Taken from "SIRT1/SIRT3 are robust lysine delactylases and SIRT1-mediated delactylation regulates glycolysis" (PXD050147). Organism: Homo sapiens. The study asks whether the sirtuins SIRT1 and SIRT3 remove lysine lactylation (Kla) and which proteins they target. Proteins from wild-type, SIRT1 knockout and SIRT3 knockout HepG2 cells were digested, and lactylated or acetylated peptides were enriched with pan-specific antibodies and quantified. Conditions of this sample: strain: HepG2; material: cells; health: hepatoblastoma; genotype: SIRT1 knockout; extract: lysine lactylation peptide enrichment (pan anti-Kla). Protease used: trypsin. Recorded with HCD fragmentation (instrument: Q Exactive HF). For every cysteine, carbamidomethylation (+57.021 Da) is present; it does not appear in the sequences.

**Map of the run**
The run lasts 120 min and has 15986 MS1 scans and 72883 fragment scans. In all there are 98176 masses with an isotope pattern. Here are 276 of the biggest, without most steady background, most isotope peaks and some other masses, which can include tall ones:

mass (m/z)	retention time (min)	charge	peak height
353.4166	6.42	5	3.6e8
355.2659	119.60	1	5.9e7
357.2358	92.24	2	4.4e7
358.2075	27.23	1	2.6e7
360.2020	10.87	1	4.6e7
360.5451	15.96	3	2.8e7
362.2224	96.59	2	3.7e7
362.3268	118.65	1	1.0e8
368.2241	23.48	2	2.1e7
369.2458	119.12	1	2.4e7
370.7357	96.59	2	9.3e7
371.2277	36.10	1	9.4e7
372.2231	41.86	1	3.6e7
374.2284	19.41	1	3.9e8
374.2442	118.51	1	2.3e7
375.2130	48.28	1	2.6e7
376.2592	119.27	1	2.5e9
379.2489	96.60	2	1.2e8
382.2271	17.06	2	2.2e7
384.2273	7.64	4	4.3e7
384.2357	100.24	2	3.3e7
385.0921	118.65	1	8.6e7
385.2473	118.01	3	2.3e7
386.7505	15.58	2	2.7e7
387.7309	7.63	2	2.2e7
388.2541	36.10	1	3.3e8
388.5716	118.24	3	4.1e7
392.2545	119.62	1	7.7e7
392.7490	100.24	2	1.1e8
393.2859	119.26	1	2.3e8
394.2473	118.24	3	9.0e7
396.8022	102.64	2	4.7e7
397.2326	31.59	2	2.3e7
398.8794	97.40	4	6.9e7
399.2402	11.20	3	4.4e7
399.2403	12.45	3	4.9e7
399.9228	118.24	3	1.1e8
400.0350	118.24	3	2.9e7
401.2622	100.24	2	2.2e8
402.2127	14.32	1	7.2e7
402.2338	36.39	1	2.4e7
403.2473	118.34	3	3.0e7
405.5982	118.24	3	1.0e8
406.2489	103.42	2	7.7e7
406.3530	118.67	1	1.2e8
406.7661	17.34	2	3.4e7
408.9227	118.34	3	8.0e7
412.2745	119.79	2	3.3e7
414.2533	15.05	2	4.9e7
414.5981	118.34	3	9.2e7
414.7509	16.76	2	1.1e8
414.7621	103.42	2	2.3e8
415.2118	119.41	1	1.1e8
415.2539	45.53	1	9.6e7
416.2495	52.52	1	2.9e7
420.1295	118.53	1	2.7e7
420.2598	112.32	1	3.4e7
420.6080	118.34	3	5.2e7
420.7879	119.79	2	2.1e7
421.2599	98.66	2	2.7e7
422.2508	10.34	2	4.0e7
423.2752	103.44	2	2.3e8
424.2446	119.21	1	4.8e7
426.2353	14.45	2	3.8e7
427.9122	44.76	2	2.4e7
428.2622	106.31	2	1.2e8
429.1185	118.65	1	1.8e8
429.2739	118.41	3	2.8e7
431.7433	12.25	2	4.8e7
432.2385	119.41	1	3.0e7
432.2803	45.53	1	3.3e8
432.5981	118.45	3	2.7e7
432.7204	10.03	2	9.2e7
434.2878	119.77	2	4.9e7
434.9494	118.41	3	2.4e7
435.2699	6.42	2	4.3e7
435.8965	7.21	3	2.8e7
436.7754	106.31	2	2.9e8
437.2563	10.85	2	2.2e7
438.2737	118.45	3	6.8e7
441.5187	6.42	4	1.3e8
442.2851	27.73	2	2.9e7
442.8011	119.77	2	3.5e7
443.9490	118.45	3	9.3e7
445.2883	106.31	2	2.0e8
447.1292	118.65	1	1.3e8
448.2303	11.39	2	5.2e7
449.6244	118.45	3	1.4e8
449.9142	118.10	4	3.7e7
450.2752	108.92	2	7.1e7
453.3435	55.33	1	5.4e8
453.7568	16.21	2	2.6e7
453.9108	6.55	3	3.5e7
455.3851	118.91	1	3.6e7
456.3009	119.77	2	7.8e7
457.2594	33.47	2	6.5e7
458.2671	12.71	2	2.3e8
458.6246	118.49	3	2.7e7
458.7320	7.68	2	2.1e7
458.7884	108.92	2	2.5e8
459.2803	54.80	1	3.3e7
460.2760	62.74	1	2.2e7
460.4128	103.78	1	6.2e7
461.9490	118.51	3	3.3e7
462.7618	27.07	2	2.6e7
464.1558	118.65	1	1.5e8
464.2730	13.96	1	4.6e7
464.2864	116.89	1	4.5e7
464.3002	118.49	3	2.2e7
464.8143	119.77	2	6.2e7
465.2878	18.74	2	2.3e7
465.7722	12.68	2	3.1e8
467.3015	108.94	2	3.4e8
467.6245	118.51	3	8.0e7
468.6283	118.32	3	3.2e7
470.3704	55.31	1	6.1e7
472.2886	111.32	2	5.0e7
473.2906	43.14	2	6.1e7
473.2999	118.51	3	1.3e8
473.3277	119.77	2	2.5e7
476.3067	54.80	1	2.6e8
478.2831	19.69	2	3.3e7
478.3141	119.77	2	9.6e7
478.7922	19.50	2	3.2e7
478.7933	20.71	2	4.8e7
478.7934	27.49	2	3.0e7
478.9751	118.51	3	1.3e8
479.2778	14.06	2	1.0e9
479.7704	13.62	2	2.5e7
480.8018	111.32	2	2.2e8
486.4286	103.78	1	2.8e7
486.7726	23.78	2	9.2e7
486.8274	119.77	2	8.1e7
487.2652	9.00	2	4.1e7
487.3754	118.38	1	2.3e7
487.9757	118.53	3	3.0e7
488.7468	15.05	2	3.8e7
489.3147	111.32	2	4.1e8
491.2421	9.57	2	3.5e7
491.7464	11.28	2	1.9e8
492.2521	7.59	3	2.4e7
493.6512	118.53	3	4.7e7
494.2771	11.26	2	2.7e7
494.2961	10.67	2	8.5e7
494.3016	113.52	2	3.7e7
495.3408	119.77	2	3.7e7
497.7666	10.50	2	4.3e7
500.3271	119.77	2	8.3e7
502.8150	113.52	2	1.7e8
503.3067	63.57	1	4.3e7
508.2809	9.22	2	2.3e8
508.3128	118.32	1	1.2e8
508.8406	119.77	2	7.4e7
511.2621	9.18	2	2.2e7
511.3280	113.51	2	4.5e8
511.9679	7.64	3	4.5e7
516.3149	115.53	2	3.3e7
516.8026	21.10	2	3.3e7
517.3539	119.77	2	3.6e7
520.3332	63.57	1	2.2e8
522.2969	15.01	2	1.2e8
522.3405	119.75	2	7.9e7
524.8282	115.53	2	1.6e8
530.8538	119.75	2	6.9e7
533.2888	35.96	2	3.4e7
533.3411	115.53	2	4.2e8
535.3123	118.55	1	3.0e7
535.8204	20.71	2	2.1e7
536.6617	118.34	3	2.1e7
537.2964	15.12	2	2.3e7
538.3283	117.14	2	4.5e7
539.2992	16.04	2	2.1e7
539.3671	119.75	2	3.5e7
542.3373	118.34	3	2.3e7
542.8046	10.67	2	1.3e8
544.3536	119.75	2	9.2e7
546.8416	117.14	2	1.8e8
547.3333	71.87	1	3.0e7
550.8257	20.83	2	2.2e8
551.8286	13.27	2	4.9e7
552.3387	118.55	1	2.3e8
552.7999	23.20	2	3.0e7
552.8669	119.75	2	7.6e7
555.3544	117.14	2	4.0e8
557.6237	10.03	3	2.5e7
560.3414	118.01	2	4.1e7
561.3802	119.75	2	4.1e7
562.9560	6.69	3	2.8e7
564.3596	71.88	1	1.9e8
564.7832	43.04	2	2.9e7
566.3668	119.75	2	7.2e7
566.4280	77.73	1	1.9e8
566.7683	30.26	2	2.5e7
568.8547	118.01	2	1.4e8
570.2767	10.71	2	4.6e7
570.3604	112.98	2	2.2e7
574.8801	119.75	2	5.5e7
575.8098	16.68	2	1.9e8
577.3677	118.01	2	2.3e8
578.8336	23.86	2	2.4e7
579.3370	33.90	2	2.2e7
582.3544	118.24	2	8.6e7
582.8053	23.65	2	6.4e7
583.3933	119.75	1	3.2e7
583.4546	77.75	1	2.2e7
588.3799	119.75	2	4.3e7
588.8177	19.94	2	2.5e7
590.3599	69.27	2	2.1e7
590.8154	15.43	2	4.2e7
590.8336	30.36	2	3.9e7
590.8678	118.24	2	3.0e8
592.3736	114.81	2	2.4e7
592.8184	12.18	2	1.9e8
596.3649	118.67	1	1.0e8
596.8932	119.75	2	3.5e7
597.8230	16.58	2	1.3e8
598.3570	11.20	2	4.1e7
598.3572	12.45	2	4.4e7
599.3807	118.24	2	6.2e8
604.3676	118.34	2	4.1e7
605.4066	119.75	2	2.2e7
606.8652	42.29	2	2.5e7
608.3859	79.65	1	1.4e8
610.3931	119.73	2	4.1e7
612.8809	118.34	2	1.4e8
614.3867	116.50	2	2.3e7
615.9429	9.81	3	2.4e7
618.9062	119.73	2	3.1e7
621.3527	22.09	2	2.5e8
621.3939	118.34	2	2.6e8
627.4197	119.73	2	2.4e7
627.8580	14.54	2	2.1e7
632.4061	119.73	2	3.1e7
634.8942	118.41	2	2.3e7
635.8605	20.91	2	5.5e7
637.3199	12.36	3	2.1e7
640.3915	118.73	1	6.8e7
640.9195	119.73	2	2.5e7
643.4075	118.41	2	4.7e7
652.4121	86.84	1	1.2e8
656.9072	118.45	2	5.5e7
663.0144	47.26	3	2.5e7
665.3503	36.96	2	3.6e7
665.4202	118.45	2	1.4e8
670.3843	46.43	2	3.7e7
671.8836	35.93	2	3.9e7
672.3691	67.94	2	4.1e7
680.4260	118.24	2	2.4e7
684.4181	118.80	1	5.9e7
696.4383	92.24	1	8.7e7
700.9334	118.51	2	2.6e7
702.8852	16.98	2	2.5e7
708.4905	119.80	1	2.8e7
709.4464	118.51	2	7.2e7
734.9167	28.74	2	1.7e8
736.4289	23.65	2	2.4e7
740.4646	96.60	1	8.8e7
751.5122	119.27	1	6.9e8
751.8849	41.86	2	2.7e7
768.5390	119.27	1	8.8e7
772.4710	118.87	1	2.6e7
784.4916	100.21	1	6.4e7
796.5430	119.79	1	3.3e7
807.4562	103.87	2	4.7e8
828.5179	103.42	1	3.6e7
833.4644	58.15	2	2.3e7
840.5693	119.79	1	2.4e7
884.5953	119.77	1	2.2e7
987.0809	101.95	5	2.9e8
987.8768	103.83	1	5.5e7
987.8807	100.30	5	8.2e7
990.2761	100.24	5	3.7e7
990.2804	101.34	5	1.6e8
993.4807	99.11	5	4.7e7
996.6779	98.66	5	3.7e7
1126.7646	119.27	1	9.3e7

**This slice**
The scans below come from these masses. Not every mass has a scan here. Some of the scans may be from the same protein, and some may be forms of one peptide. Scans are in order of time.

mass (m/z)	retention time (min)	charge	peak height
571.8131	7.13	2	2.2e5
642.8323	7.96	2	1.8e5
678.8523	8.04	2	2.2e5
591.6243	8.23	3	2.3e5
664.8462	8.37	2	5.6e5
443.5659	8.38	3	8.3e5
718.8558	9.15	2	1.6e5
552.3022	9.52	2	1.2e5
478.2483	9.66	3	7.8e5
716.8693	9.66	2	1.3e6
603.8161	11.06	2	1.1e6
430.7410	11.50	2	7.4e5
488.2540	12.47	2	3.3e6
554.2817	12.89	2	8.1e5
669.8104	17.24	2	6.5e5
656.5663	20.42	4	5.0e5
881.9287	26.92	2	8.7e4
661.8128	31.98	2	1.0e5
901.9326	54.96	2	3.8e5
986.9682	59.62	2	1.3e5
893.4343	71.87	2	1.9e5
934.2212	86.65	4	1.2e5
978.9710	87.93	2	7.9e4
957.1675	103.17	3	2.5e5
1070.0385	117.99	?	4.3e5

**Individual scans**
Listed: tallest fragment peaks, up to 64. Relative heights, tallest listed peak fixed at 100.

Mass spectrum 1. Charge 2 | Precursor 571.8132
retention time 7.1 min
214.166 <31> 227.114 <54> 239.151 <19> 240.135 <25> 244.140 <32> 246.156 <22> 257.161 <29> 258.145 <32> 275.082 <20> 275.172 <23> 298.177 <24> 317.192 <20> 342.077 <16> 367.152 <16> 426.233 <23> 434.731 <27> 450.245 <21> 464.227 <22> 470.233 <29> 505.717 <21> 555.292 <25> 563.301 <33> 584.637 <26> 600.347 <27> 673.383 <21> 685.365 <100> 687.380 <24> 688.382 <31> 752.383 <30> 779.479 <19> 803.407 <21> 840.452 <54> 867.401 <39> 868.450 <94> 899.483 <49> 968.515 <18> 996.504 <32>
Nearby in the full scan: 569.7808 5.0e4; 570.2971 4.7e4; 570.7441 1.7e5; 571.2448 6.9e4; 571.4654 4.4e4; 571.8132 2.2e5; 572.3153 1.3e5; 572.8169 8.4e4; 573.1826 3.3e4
Proposed peptides:
* SRPETPK(+72.02)QK	leaning
From: Nipped-B-like protein (NIPBL, Q6KC79), if the peptide is right
Ion assignments: {"227.114": "b2-NH3", "244.140": "b2", "257.161": "y2-H2O", "258.145": "y2-NH3", "275.172": "y2", "426.233": "int(PK(+72.02)Q)", "434.731": "b7^2", "450.245": "y7^2", "470.233": "b4", "563.301": "parent-NH3^2", "673.383": "y5", "840.452": "a7", "868.450": "b7", "899.483": "y7", "968.515": "a8", "996.504": "b8"}

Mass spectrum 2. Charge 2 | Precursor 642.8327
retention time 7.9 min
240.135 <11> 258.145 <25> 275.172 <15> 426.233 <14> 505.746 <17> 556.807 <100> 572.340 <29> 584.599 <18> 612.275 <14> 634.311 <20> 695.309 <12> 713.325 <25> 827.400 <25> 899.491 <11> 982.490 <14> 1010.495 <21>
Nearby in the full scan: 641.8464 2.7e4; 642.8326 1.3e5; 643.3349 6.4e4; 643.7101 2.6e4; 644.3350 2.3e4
Proposed peptides:
* GDGRPETPK(+72.02)QK	fairly confident
From: Nipped-B-like protein (NIPBL, Q6KC79)
Ion assignments: {"258.145": "y2-NH3", "275.172": "y2", "426.233": "int(PK(+72.02)Q)", "505.746": "b9^2", "556.807": "y9^2", "572.340": "y4", "612.275": "b6", "634.311": "parent-NH3^2", "695.309": "b7-H2O", "713.325": "b7", "899.491": "y7", "1010.495": "b9"}

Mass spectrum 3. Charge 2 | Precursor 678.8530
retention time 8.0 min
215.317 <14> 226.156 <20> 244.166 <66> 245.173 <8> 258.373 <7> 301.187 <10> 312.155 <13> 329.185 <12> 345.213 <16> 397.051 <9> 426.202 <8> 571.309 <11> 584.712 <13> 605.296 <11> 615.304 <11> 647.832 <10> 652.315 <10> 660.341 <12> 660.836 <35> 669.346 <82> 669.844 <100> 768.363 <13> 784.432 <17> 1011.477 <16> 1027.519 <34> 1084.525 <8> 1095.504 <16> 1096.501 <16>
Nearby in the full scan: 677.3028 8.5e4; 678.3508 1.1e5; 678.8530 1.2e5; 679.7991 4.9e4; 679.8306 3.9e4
Proposed peptides:
* QK(+72.02)NEGRPETPK via the M+1 peak	fairly confident
From: Nipped-B-like protein (NIPBL, Q6KC79)
Ion assignments: {"226.156": "y2-H2O", "244.166": "y2", "301.187": "a2", "312.155": "b2-NH3", "329.185": "b2", "345.213": "y3", "426.202": "b3-NH3", "571.309": "y5", "605.296": "b10^2", "669.346": "parent-H2O^2", "669.844": "parent-NH3^2", "768.363": "b6-NH3", "784.432": "y7", "1011.477": "b8", "1027.519": "y9", "1095.504": "b9-NH3", "1096.501": "b9-NH3+i"}

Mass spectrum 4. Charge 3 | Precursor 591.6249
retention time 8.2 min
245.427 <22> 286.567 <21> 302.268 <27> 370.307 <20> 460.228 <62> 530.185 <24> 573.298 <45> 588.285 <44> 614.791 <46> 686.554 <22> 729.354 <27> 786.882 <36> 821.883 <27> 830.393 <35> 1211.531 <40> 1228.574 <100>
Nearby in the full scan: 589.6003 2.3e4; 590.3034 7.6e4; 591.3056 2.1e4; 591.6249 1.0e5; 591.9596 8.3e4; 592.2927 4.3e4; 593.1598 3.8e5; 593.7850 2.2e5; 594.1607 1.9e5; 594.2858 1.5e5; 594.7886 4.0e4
Proposed peptides:
* LSDTKPNDNK(+72.02)QNNGR	doubtful
From: Nipped-B-like protein (NIPBL, Q6KC79), if the peptide is right
Ion assignments: {"460.228": "y4", "588.285": "y5", "614.791": "y10^2", "729.354": "y12^2", "786.882": "y13^2", "821.883": "y14-NH3^2", "830.393": "y14^2", "1228.574": "y10"}

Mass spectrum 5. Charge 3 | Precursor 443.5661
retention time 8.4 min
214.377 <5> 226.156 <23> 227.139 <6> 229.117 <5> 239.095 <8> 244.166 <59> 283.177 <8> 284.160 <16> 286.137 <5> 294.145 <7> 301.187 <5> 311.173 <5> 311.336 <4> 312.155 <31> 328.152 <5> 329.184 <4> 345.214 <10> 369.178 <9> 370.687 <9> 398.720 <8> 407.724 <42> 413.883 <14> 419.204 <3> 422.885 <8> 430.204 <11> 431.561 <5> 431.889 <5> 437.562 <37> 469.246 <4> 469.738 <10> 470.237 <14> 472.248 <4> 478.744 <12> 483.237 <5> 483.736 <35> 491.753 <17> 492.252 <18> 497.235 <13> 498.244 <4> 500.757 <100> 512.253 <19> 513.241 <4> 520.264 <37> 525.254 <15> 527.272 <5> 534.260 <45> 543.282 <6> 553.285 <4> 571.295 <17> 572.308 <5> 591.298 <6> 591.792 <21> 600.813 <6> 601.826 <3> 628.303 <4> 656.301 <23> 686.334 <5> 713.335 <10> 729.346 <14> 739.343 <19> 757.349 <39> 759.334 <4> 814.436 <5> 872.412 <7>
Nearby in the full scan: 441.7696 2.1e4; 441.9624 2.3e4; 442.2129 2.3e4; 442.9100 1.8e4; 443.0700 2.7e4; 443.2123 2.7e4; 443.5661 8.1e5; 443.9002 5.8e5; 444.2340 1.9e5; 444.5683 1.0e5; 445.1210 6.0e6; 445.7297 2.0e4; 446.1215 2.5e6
Proposed peptides:
* QK(+72.02)GESRPETPK	leaning
From: Nipped-B-like protein (NIPBL, Q6KC79), if the peptide is right
Ion assignments: {"226.156": "y2-H2O", "227.139": "y2-NH3", "229.117": "y4-NH3^2", "244.166": "y2", "301.187": "a2", "311.173": "b2-H2O", "312.155": "b2-NH3", "328.152": "int(PET)", "329.184": "b2", "345.214": "y3", "369.178": "b3-NH3", "370.687": "b6-H2O^2", "398.720": "y7-H2O^2", "407.724": "y7^2", "430.204": "int(GESR)", "437.562": "parent-H2O^3", "470.237": "int(ESRP)", "472.248": "y8^2", "483.736": "b8-H2O^2", "491.753": "y9-H2O^2", "492.252": "y9-H2O^2+i", "497.235": "b4-H2O", "500.757": "y9^2", "534.260": "b9-H2O^2", "591.792": "b10^2", "600.813": "y10^2", "814.436": "y7"}

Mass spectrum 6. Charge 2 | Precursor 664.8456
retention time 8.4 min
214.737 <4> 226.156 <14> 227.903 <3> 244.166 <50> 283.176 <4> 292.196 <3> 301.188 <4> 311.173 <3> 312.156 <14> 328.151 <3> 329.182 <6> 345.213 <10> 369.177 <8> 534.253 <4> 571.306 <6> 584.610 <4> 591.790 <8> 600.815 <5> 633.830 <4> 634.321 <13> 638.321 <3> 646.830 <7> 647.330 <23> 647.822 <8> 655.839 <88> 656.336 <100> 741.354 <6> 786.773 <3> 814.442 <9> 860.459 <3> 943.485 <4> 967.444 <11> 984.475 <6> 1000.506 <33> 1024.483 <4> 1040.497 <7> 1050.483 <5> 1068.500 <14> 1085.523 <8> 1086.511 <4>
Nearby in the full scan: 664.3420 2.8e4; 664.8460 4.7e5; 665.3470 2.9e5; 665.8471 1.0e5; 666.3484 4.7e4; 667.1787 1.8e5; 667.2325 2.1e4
Proposed peptides:
* QK(+72.02)GESRPETPK	leaning
From: Nipped-B-like protein (NIPBL, Q6KC79), if the peptide is right
Ion assignments: {"226.156": "y2-H2O", "244.166": "y2", "301.188": "a2", "311.173": "b2-H2O", "312.156": "b2-NH3", "328.151": "int(PET)", "329.182": "b2", "345.213": "y3", "369.177": "b3-NH3", "571.306": "y5", "591.790": "b10^2", "600.815": "y10^2", "655.839": "parent-H2O^2", "656.336": "parent-NH3^2", "741.354": "b6-NH3", "814.442": "y7", "943.485": "y8", "967.444": "b8-NH3", "984.475": "b8", "1000.506": "y9", "1068.500": "b9-NH3", "1085.523": "b9"}

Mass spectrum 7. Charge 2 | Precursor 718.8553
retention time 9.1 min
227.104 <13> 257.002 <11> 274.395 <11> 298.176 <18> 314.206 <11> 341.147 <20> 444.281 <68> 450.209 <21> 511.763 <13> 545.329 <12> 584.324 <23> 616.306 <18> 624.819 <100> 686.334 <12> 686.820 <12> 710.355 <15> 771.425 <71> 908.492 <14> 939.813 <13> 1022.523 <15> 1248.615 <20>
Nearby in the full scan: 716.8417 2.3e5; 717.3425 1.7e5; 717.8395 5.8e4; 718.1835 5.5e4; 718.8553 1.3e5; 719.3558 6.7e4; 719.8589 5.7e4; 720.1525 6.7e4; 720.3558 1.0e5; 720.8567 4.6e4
Proposed peptides:
* STPENHPETPK(+72.02)K	tentative
* STPENHPETPKK(+72.02)	doubtful
Too few site-determining ions to place the modification firmly.
From: Nipped-B-like protein (NIPBL, Q6KC79), if the peptide is right
Ion assignments for the leading candidate: {"227.104": "int(PE)", "298.176": "int(PK(+72.02))", "341.147": "int(PEN)", "444.281": "y3", "511.763": "y8^2", "545.329": "y4", "616.306": "y10-NH3^2", "624.819": "y10^2", "710.355": "parent-NH3^2", "771.425": "y6", "908.492": "y7", "1022.523": "y8", "1248.615": "y10"}

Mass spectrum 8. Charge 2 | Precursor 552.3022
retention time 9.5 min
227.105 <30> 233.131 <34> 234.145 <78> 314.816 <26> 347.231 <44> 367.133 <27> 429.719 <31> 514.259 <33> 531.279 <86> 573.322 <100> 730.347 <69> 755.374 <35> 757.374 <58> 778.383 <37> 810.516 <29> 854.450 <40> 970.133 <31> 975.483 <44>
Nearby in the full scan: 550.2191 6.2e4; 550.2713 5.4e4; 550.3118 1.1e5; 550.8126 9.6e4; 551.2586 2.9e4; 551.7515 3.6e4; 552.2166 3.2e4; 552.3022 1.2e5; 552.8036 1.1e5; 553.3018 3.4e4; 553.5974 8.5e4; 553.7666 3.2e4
Proposed peptides:
* KK(+72.02)SDPELSK	tentative
* K(+72.02)KSDPELSK	doubtful
Too few site-determining ions to place the modification firmly.
From: Nipped-B-like protein (NIPBL, Q6KC79), if the peptide is right
Ion assignments for the leading candidate: {"234.145": "y2", "347.231": "y3", "514.259": "b4-NH3", "531.279": "b4", "573.322": "y5", "757.374": "b6", "975.483": "y8"}

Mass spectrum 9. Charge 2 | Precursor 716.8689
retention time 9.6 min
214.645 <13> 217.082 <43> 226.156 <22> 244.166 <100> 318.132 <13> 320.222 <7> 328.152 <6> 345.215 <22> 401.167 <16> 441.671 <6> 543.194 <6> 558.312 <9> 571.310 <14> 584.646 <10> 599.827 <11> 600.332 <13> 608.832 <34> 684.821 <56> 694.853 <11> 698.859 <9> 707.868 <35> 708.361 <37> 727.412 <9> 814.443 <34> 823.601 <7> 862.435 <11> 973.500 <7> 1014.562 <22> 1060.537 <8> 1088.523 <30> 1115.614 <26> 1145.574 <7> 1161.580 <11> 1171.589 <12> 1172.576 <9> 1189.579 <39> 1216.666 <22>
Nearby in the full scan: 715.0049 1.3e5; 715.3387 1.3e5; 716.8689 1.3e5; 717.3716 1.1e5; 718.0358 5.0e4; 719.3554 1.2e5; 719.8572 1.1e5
Proposed peptides:
* SETTK(+72.02)SRPETPK	leaning
From: Nipped-B-like protein (NIPBL, Q6KC79), if the peptide is right
Ion assignments: {"217.082": "b2", "226.156": "y2-H2O", "244.166": "y2", "318.132": "b3", "328.152": "int(PET)", "345.215": "y3", "401.167": "b4-H2O", "558.312": "y9^2", "571.310": "y5", "599.827": "y10-H2O^2", "600.332": "y10-H2O^2+i", "608.832": "y10^2", "707.868": "parent-H2O^2", "708.361": "parent-NH3^2", "727.412": "y6", "814.443": "y7", "862.435": "b7", "1014.562": "y8", "1060.537": "a9", "1088.523": "b9", "1115.614": "y9", "1161.580": "a10", "1189.579": "b10", "1216.666": "y10"}

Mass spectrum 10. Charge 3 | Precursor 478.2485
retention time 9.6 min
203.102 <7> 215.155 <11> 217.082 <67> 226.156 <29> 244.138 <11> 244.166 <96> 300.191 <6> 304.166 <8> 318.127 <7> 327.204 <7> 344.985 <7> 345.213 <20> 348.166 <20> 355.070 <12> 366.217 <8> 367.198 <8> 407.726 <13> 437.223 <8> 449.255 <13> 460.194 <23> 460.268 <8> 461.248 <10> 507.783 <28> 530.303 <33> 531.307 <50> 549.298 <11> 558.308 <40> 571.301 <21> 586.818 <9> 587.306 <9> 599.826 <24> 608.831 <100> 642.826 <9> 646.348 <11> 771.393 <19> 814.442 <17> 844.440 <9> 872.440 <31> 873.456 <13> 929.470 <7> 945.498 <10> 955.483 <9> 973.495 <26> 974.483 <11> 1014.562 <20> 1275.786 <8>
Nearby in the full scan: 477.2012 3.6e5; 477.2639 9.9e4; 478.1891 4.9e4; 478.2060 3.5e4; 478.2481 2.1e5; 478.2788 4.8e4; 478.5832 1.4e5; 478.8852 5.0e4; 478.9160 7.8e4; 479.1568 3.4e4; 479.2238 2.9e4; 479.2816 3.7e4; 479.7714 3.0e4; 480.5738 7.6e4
Proposed peptides:
* SETTK(+72.02)SRPETPK	leaning
From: Nipped-B-like protein (NIPBL, Q6KC79), if the peptide is right
Ion assignments: {"203.102": "int(TT)", "217.082": "b2", "226.156": "y2-H2O", "244.138": "int(SR)", "244.166": "y2", "318.127": "b3", "327.204": "y3-H2O", "345.213": "y3", "407.726": "y7^2", "507.783": "y8^2", "549.298": "y9-H2O^2", "558.308": "y9^2", "599.826": "y10-H2O^2", "608.831": "y10^2", "814.442": "y7", "1014.562": "y8"}

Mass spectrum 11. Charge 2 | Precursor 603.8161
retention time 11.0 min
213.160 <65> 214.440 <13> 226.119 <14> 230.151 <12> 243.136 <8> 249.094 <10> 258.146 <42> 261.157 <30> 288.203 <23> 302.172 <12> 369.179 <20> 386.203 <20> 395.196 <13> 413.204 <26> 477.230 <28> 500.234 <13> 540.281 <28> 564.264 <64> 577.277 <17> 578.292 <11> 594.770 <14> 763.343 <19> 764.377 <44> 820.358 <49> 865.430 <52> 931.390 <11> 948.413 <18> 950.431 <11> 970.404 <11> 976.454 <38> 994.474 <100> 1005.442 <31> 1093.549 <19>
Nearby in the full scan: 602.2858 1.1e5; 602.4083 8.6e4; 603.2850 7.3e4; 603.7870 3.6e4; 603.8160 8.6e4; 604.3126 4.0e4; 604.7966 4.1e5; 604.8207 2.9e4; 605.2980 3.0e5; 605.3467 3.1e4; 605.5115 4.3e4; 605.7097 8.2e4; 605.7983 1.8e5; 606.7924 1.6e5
Proposed peptides:
* LVETK(+72.02)SSENK	leaning
From: Nipped-B-like protein (NIPBL, Q6KC79), if the peptide is right
Ion assignments: {"213.160": "b2", "261.157": "y2", "302.172": "int(TK(+72.02))", "477.230": "y4", "564.264": "y5", "764.377": "y6", "865.430": "y7", "976.454": "y8-H2O", "994.474": "y8", "1093.549": "y9"}

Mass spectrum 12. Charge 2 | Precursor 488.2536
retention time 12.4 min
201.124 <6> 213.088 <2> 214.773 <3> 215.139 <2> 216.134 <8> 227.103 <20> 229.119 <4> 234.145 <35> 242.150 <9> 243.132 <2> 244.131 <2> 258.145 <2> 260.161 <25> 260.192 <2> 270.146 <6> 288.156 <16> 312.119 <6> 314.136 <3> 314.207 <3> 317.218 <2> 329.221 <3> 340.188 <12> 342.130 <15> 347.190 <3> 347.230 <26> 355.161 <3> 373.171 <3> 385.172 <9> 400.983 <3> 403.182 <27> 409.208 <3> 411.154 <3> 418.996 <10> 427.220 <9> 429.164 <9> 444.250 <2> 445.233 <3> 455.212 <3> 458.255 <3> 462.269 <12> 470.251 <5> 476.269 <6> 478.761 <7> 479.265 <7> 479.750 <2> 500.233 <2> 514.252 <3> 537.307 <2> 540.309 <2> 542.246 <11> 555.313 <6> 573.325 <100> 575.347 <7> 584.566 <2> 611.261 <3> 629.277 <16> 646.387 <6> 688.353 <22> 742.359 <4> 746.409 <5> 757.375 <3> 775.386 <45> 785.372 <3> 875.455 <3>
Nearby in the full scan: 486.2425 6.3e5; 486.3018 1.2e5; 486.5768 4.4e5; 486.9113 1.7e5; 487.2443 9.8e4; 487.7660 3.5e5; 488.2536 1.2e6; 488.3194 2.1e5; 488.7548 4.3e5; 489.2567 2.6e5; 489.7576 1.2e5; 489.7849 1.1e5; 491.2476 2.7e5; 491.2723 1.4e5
Proposed peptides:
* K(+72.02)SDPELSK	leaning
From: Nipped-B-like protein (NIPBL, Q6KC79), if the peptide is right
Ion assignments: {"201.124": "int(LS)", "213.088": "int(DP)", "215.139": "int(EL-CO)", "216.134": "y2-H2O", "227.103": "int(PE)", "234.145": "y2", "243.132": "int(EL)", "260.161": "a2", "270.146": "b2-H2O", "288.156": "b2", "329.221": "y3-H2O", "340.188": "int(PEL)", "342.130": "int(DPE)", "347.230": "y3", "385.172": "b3-H2O", "403.182": "b3", "427.220": "int(PELS)", "429.164": "int(SDPE)", "455.212": "int(DPEL)", "458.255": "y4-H2O", "476.269": "y4", "500.233": "b4", "555.313": "y5-H2O", "573.325": "y5", "611.261": "b5-H2O", "629.277": "b5", "688.353": "y6", "742.359": "b6", "757.375": "y7-H2O", "775.386": "y7"}

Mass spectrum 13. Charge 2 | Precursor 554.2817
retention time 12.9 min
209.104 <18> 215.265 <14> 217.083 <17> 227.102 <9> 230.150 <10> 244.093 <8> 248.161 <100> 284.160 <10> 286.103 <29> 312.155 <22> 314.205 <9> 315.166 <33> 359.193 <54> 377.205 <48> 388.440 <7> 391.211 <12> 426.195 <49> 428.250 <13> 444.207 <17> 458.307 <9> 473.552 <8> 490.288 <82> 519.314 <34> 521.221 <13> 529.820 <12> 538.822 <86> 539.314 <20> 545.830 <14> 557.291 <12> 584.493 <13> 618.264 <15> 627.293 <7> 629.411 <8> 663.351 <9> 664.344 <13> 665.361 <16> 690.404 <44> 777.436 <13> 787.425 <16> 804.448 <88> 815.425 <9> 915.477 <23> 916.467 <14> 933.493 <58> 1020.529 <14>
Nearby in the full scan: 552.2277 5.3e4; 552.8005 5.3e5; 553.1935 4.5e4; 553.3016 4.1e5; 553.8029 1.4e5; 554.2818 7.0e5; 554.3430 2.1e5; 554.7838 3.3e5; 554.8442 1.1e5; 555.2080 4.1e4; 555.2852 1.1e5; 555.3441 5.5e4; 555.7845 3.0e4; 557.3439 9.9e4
Proposed peptides:
* SSENK(+72.02)LETK	leaning
From: Nipped-B-like protein (NIPBL, Q6KC79), if the peptide is right
Ion assignments: {"217.083": "int(SE)", "230.150": "y2-H2O", "244.093": "int(EN)", "248.161": "y2", "286.103": "b3-H2O", "315.166": "int(NK(+72.02))", "359.193": "y3-H2O", "377.205": "y3", "428.250": "int(NK(+72.02)L)", "444.207": "int(ENK(+72.02))", "490.288": "y4", "557.291": "int(ENK(+72.02)L)", "690.404": "y5", "787.425": "y6-NH3", "804.448": "y6", "915.477": "y7-H2O", "916.467": "y7-NH3", "933.493": "y7", "1020.529": "y8"}

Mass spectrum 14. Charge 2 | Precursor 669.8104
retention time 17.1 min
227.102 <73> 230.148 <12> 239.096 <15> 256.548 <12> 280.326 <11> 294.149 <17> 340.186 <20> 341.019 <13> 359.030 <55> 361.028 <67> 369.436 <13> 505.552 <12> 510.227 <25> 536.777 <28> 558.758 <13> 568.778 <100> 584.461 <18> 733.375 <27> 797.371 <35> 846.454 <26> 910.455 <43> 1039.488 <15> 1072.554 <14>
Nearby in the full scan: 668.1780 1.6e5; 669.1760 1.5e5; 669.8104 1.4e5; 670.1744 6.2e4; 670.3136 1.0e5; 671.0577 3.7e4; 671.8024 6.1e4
Proposed peptides:
* SDPELSK(+72.02)SEM(+15.99)K	fairly confident
From: Nipped-B-like protein (NIPBL, Q6KC79)
Ion assignments: {"230.148": "y2-CH4SO", "294.149": "y2", "340.186": "int(PEL)", "510.227": "y4", "536.777": "y9-CH4SO^2", "568.778": "y9^2", "733.375": "y6-CH4SO", "797.371": "y6", "846.454": "y7-CH4SO", "910.455": "y7", "1039.488": "y8", "1072.554": "y9-CH4SO"}

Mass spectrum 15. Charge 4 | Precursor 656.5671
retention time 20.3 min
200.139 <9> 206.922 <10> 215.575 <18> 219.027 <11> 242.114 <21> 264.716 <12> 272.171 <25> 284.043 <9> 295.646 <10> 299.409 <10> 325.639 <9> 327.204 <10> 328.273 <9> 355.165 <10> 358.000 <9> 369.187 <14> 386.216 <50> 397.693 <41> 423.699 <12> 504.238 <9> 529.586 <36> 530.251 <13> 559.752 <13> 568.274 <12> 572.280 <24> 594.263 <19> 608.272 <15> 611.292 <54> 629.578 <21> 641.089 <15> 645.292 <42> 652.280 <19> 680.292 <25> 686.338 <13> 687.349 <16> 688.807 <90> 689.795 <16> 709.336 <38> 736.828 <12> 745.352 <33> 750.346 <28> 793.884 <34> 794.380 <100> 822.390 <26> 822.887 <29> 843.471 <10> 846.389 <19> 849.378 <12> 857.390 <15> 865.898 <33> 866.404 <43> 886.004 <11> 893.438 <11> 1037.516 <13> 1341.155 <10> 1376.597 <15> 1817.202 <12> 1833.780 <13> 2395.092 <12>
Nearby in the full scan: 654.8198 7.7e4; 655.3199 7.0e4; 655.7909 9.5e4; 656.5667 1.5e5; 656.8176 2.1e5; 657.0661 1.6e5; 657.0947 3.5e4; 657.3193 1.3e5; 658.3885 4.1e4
Proposed peptides:
* NIHDNK(+72.02)VSGPLSGNSANHHADNPR	leaning
From: Nipped-B-like protein (NIPBL, Q6KC79), if the peptide is right
Ion assignments: {"200.139": "a2", "242.114": "y4-H2O^2", "272.171": "y2", "369.187": "y3-NH3", "386.216": "y3", "397.693": "b6^2", "423.699": "y7^2", "529.586": "y15^3", "559.752": "y10^2", "572.280": "y5", "594.263": "b5", "608.272": "y11-NH3^2", "645.292": "y12^2", "680.292": "y13-NH3^2", "687.349": "b13-H2O^2", "688.807": "y13^2", "709.336": "y6", "736.828": "y14-NH3^2", "745.352": "y14^2", "793.884": "y15^2", "794.380": "b6", "822.390": "y16^2", "822.887": "y16^2+i", "846.389": "y7", "857.390": "y17-NH3^2", "865.898": "y17^2", "866.404": "y17^2+i", "893.438": "b7", "1037.516": "b9", "1376.597": "y13"}

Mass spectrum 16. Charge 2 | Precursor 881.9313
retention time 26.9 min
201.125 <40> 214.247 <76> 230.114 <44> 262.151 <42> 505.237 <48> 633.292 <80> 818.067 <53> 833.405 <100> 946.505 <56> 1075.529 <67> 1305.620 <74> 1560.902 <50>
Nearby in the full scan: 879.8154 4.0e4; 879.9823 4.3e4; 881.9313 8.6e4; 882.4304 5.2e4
Proposed peptides:
* VETQTEELK(+72.02)QNESR	leaning
From: Nipped-B-like protein (NIPBL, Q6KC79), if the peptide is right
Ion assignments: {"201.125": "a2", "230.114": "int(TQ)", "262.151": "y2", "505.237": "y4", "633.292": "y5", "833.405": "y6", "946.505": "y7", "1075.529": "y8", "1305.620": "y10"}

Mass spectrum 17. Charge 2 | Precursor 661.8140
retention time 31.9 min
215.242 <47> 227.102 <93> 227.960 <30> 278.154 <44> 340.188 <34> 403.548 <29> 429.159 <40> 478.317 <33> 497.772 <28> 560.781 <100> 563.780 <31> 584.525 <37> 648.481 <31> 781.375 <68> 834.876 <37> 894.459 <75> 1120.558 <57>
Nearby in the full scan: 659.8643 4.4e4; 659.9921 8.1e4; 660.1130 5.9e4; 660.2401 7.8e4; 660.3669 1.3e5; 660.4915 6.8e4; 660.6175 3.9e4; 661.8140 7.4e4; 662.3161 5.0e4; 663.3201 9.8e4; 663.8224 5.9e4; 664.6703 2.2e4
Proposed peptides:
* SDPELSK(+72.02)SEMK	doubtful
From: Nipped-B-like protein (NIPBL, Q6KC79), if the peptide is right
Ion assignments: {"227.102": "int(PE)", "278.154": "y2", "340.188": "int(PEL)", "429.159": "b4", "560.781": "y9^2", "781.375": "y6", "894.459": "y7", "1120.558": "y9"}

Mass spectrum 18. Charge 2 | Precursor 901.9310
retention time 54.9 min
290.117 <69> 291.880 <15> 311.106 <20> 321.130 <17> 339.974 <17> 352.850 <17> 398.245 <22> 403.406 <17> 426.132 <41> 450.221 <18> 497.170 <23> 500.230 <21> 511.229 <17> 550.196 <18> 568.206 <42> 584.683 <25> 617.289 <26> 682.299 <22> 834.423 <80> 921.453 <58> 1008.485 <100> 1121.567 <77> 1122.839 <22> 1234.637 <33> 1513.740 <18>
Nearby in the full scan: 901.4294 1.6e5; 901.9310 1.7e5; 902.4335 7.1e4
Proposed peptides:
* AAM(+15.99)YDIISSPSK(+72.02)DSTK via the M+1 peak	tentative
From: Nipped-B-like protein (NIPBL, Q6KC79), if the peptide is right
Ion assignments: {"290.117": "b3", "311.106": "int(M(+15.99)Y)", "426.132": "int(M(+15.99)YD)", "450.221": "y4", "497.170": "int(AM(+15.99)YD)", "550.196": "b5-H2O", "568.206": "b5", "617.289": "b6-CH4SO", "834.423": "y7", "921.453": "y8", "1008.485": "y9", "1121.567": "y10", "1234.637": "y11"}

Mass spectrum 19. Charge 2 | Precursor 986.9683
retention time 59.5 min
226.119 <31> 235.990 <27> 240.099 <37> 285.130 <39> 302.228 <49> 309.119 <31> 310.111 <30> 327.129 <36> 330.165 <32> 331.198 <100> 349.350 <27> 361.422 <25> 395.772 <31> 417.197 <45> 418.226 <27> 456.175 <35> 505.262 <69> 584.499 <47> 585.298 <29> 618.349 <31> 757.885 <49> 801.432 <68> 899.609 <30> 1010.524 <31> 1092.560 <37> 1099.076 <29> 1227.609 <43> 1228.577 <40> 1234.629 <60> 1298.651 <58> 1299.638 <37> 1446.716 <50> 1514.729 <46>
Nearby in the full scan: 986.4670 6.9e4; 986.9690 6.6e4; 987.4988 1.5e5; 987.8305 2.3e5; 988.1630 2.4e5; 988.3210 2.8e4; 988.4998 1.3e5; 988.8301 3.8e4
Proposed peptides:
* EQSEK(+72.02)AAM(+15.99)YDIISSPSK via the M+1 peak	tentative
From: Nipped-B-like protein (NIPBL, Q6KC79), if the peptide is right
Ion assignments: {"240.099": "b2-H2O", "327.129": "b3-H2O", "331.198": "y3", "417.197": "int(SEK(+72.02))", "418.226": "y4", "456.175": "b4-H2O", "505.262": "y5", "618.349": "y6", "1092.560": "y10-CH4SO", "1227.609": "y11", "1234.629": "y12-CH4SO", "1298.651": "y12"}

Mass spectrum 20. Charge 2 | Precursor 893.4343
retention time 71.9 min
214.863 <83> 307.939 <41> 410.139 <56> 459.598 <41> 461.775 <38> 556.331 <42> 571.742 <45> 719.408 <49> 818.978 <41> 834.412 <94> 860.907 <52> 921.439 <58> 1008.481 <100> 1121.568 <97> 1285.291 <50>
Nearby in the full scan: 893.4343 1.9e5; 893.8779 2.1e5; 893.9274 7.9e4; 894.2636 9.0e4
Proposed peptides:
* AAMYDIISSPSK(+72.02)DSTK	doubtful
* AAMYDIISSPSKDSTK(+72.02)	doubtful
Too few site-determining ions to place the modification firmly.
From: Nipped-B-like protein (NIPBL, Q6KC79), if the peptide is right
Ion assignments for the leading candidate: {"410.139": "int(MYD)", "834.412": "y7", "921.439": "y8", "1008.481": "y9", "1121.568": "y10"}

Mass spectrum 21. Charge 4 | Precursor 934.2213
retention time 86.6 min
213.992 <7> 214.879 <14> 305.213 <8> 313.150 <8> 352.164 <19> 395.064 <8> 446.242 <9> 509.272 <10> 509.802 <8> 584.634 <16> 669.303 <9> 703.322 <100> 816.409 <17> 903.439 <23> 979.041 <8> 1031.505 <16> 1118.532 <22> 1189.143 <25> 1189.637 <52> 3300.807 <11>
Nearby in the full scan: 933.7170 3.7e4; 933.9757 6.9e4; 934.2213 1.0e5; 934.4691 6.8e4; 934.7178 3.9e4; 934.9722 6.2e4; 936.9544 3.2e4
Proposed peptides:
* SPQPVCSPAGSEGTPK(+72.02)GSRPPLILQSQSLPCSSPR via the M+2 peak	tentative
From: Nipped-B-like protein (NIPBL, Q6KC79), if the peptide is right
Ion assignments: {"313.150": "b3", "352.164": "y6^2", "446.242": "y4", "509.272": "b5", "669.303": "b6", "703.322": "y6", "816.409": "y7", "903.439": "y8", "1031.505": "y9", "1118.532": "y10", "1189.143": "y21^2", "1189.637": "y21^2+i"}

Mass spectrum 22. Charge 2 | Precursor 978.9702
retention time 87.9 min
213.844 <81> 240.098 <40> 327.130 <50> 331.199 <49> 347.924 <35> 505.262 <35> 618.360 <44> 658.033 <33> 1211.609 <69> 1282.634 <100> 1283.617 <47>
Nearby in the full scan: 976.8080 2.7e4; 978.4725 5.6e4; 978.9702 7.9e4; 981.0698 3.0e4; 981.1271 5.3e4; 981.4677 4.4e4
Proposed peptides:
* EQSEK(+72.02)AAMYDIISSPSK via the M+1 peak	tentative
From: Nipped-B-like protein (NIPBL, Q6KC79), if the peptide is right
Ion assignments: {"240.098": "b2-H2O", "327.130": "b3-H2O", "331.199": "y3", "505.262": "y5", "1211.609": "y11", "1282.634": "y12"}

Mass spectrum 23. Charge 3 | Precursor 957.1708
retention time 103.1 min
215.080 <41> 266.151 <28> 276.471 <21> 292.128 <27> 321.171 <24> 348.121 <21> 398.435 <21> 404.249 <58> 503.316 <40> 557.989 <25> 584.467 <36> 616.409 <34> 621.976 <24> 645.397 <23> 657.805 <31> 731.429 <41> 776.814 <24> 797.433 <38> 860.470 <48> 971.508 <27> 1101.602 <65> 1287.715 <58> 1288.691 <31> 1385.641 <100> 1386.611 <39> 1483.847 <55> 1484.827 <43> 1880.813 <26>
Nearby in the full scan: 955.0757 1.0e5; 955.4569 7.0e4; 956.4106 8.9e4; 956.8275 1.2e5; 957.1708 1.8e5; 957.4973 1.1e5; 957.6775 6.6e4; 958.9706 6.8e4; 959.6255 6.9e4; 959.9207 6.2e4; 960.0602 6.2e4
Proposed peptides:
* KPEEIK(+72.02)QCNDAPVSVLQEDIVGSLK via the M+1 peak	doubtful
From: Nipped-B-like protein (NIPBL, Q6KC79), if the peptide is right
Ion assignments: {"404.249": "y4", "503.316": "y5", "616.409": "y6", "657.805": "b10^2", "731.429": "y7", "797.433": "b6", "860.470": "y8", "971.508": "y9-NH3", "1101.602": "y10", "1287.715": "y12", "1385.641": "b11", "1483.847": "y14"}

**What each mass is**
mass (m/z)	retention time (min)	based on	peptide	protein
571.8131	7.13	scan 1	SRPETPK(+72.02)QK (uncertain)	NIPBL, if the peptide is right
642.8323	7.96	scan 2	GDGRPETPK(+72.02)QK	NIPBL
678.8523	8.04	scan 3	QK(+72.02)NEGRPETPK via the M+1 peak	NIPBL
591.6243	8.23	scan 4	LSDTKPNDNK(+72.02)QNNGR (only a guess)	NIPBL, if the peptide is right
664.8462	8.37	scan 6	QK(+72.02)GESRPETPK (uncertain)	NIPBL, if the peptide is right
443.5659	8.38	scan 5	QK(+72.02)GESRPETPK (uncertain)	NIPBL, if the peptide is right
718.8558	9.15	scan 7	STPENHPETPK(+72.02)K (uncertain)	NIPBL, if the peptide is right
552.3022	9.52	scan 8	KK(+72.02)SDPELSK (uncertain)	NIPBL, if the peptide is right
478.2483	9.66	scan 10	SETTK(+72.02)SRPETPK (uncertain)	NIPBL, if the peptide is right
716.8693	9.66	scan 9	SETTK(+72.02)SRPETPK (uncertain)	NIPBL, if the peptide is right
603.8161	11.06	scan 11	LVETK(+72.02)SSENK (uncertain)	NIPBL, if the peptide is right
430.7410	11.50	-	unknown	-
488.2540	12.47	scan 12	K(+72.02)SDPELSK (uncertain)	NIPBL, if the peptide is right
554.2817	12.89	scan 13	SSENK(+72.02)LETK (uncertain)	NIPBL, if the peptide is right
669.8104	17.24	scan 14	SDPELSK(+72.02)SEM(+15.99)K	NIPBL
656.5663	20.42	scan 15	NIHDNK(+72.02)VSGPLSGNSANHHADNPR (uncertain)	NIPBL, if the peptide is right
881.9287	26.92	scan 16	VETQTEELK(+72.02)QNESR (uncertain)	NIPBL, if the peptide is right
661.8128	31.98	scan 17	SDPELSK(+72.02)SEMK (only a guess)	NIPBL, if the peptide is right
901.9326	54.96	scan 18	AAM(+15.99)YDIISSPSK(+72.02)DSTK via the M+1 peak (only a guess)	NIPBL, if the peptide is right
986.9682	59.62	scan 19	EQSEK(+72.02)AAM(+15.99)YDIISSPSK via the M+1 peak (only a guess)	NIPBL, if the peptide is right
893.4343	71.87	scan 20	AAMYDIISSPSK(+72.02)DSTK (only a guess)	NIPBL, if the peptide is right
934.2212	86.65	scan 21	SPQPVCSPAGSEGTPK(+72.02)GSRPPLILQSQSLPCSSPR via the M+2 peak (only a guess)	NIPBL, if the peptide is right
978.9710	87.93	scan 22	EQSEK(+72.02)AAMYDIISSPSK via the M+1 peak (only a guess)	NIPBL, if the peptide is right
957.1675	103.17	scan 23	KPEEIK(+72.02)QCNDAPVSVLQEDIVGSLK via the M+1 peak (only a guess)	NIPBL, if the peptide is right
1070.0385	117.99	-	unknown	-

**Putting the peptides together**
- Scans 2, 3 and 14: 3 peptides of Nipped-B-like protein (NIPBL, Q6KC79). These scans cover residues 604-614, 729-739 and 749-759 of its 2804 residues. Scans 1, 4, 5, 6, 7, 8, 9, 10, 11, 12, 13, 15, 16, 17, 18, 19, 20, 21, 22 and 23 may belong here too.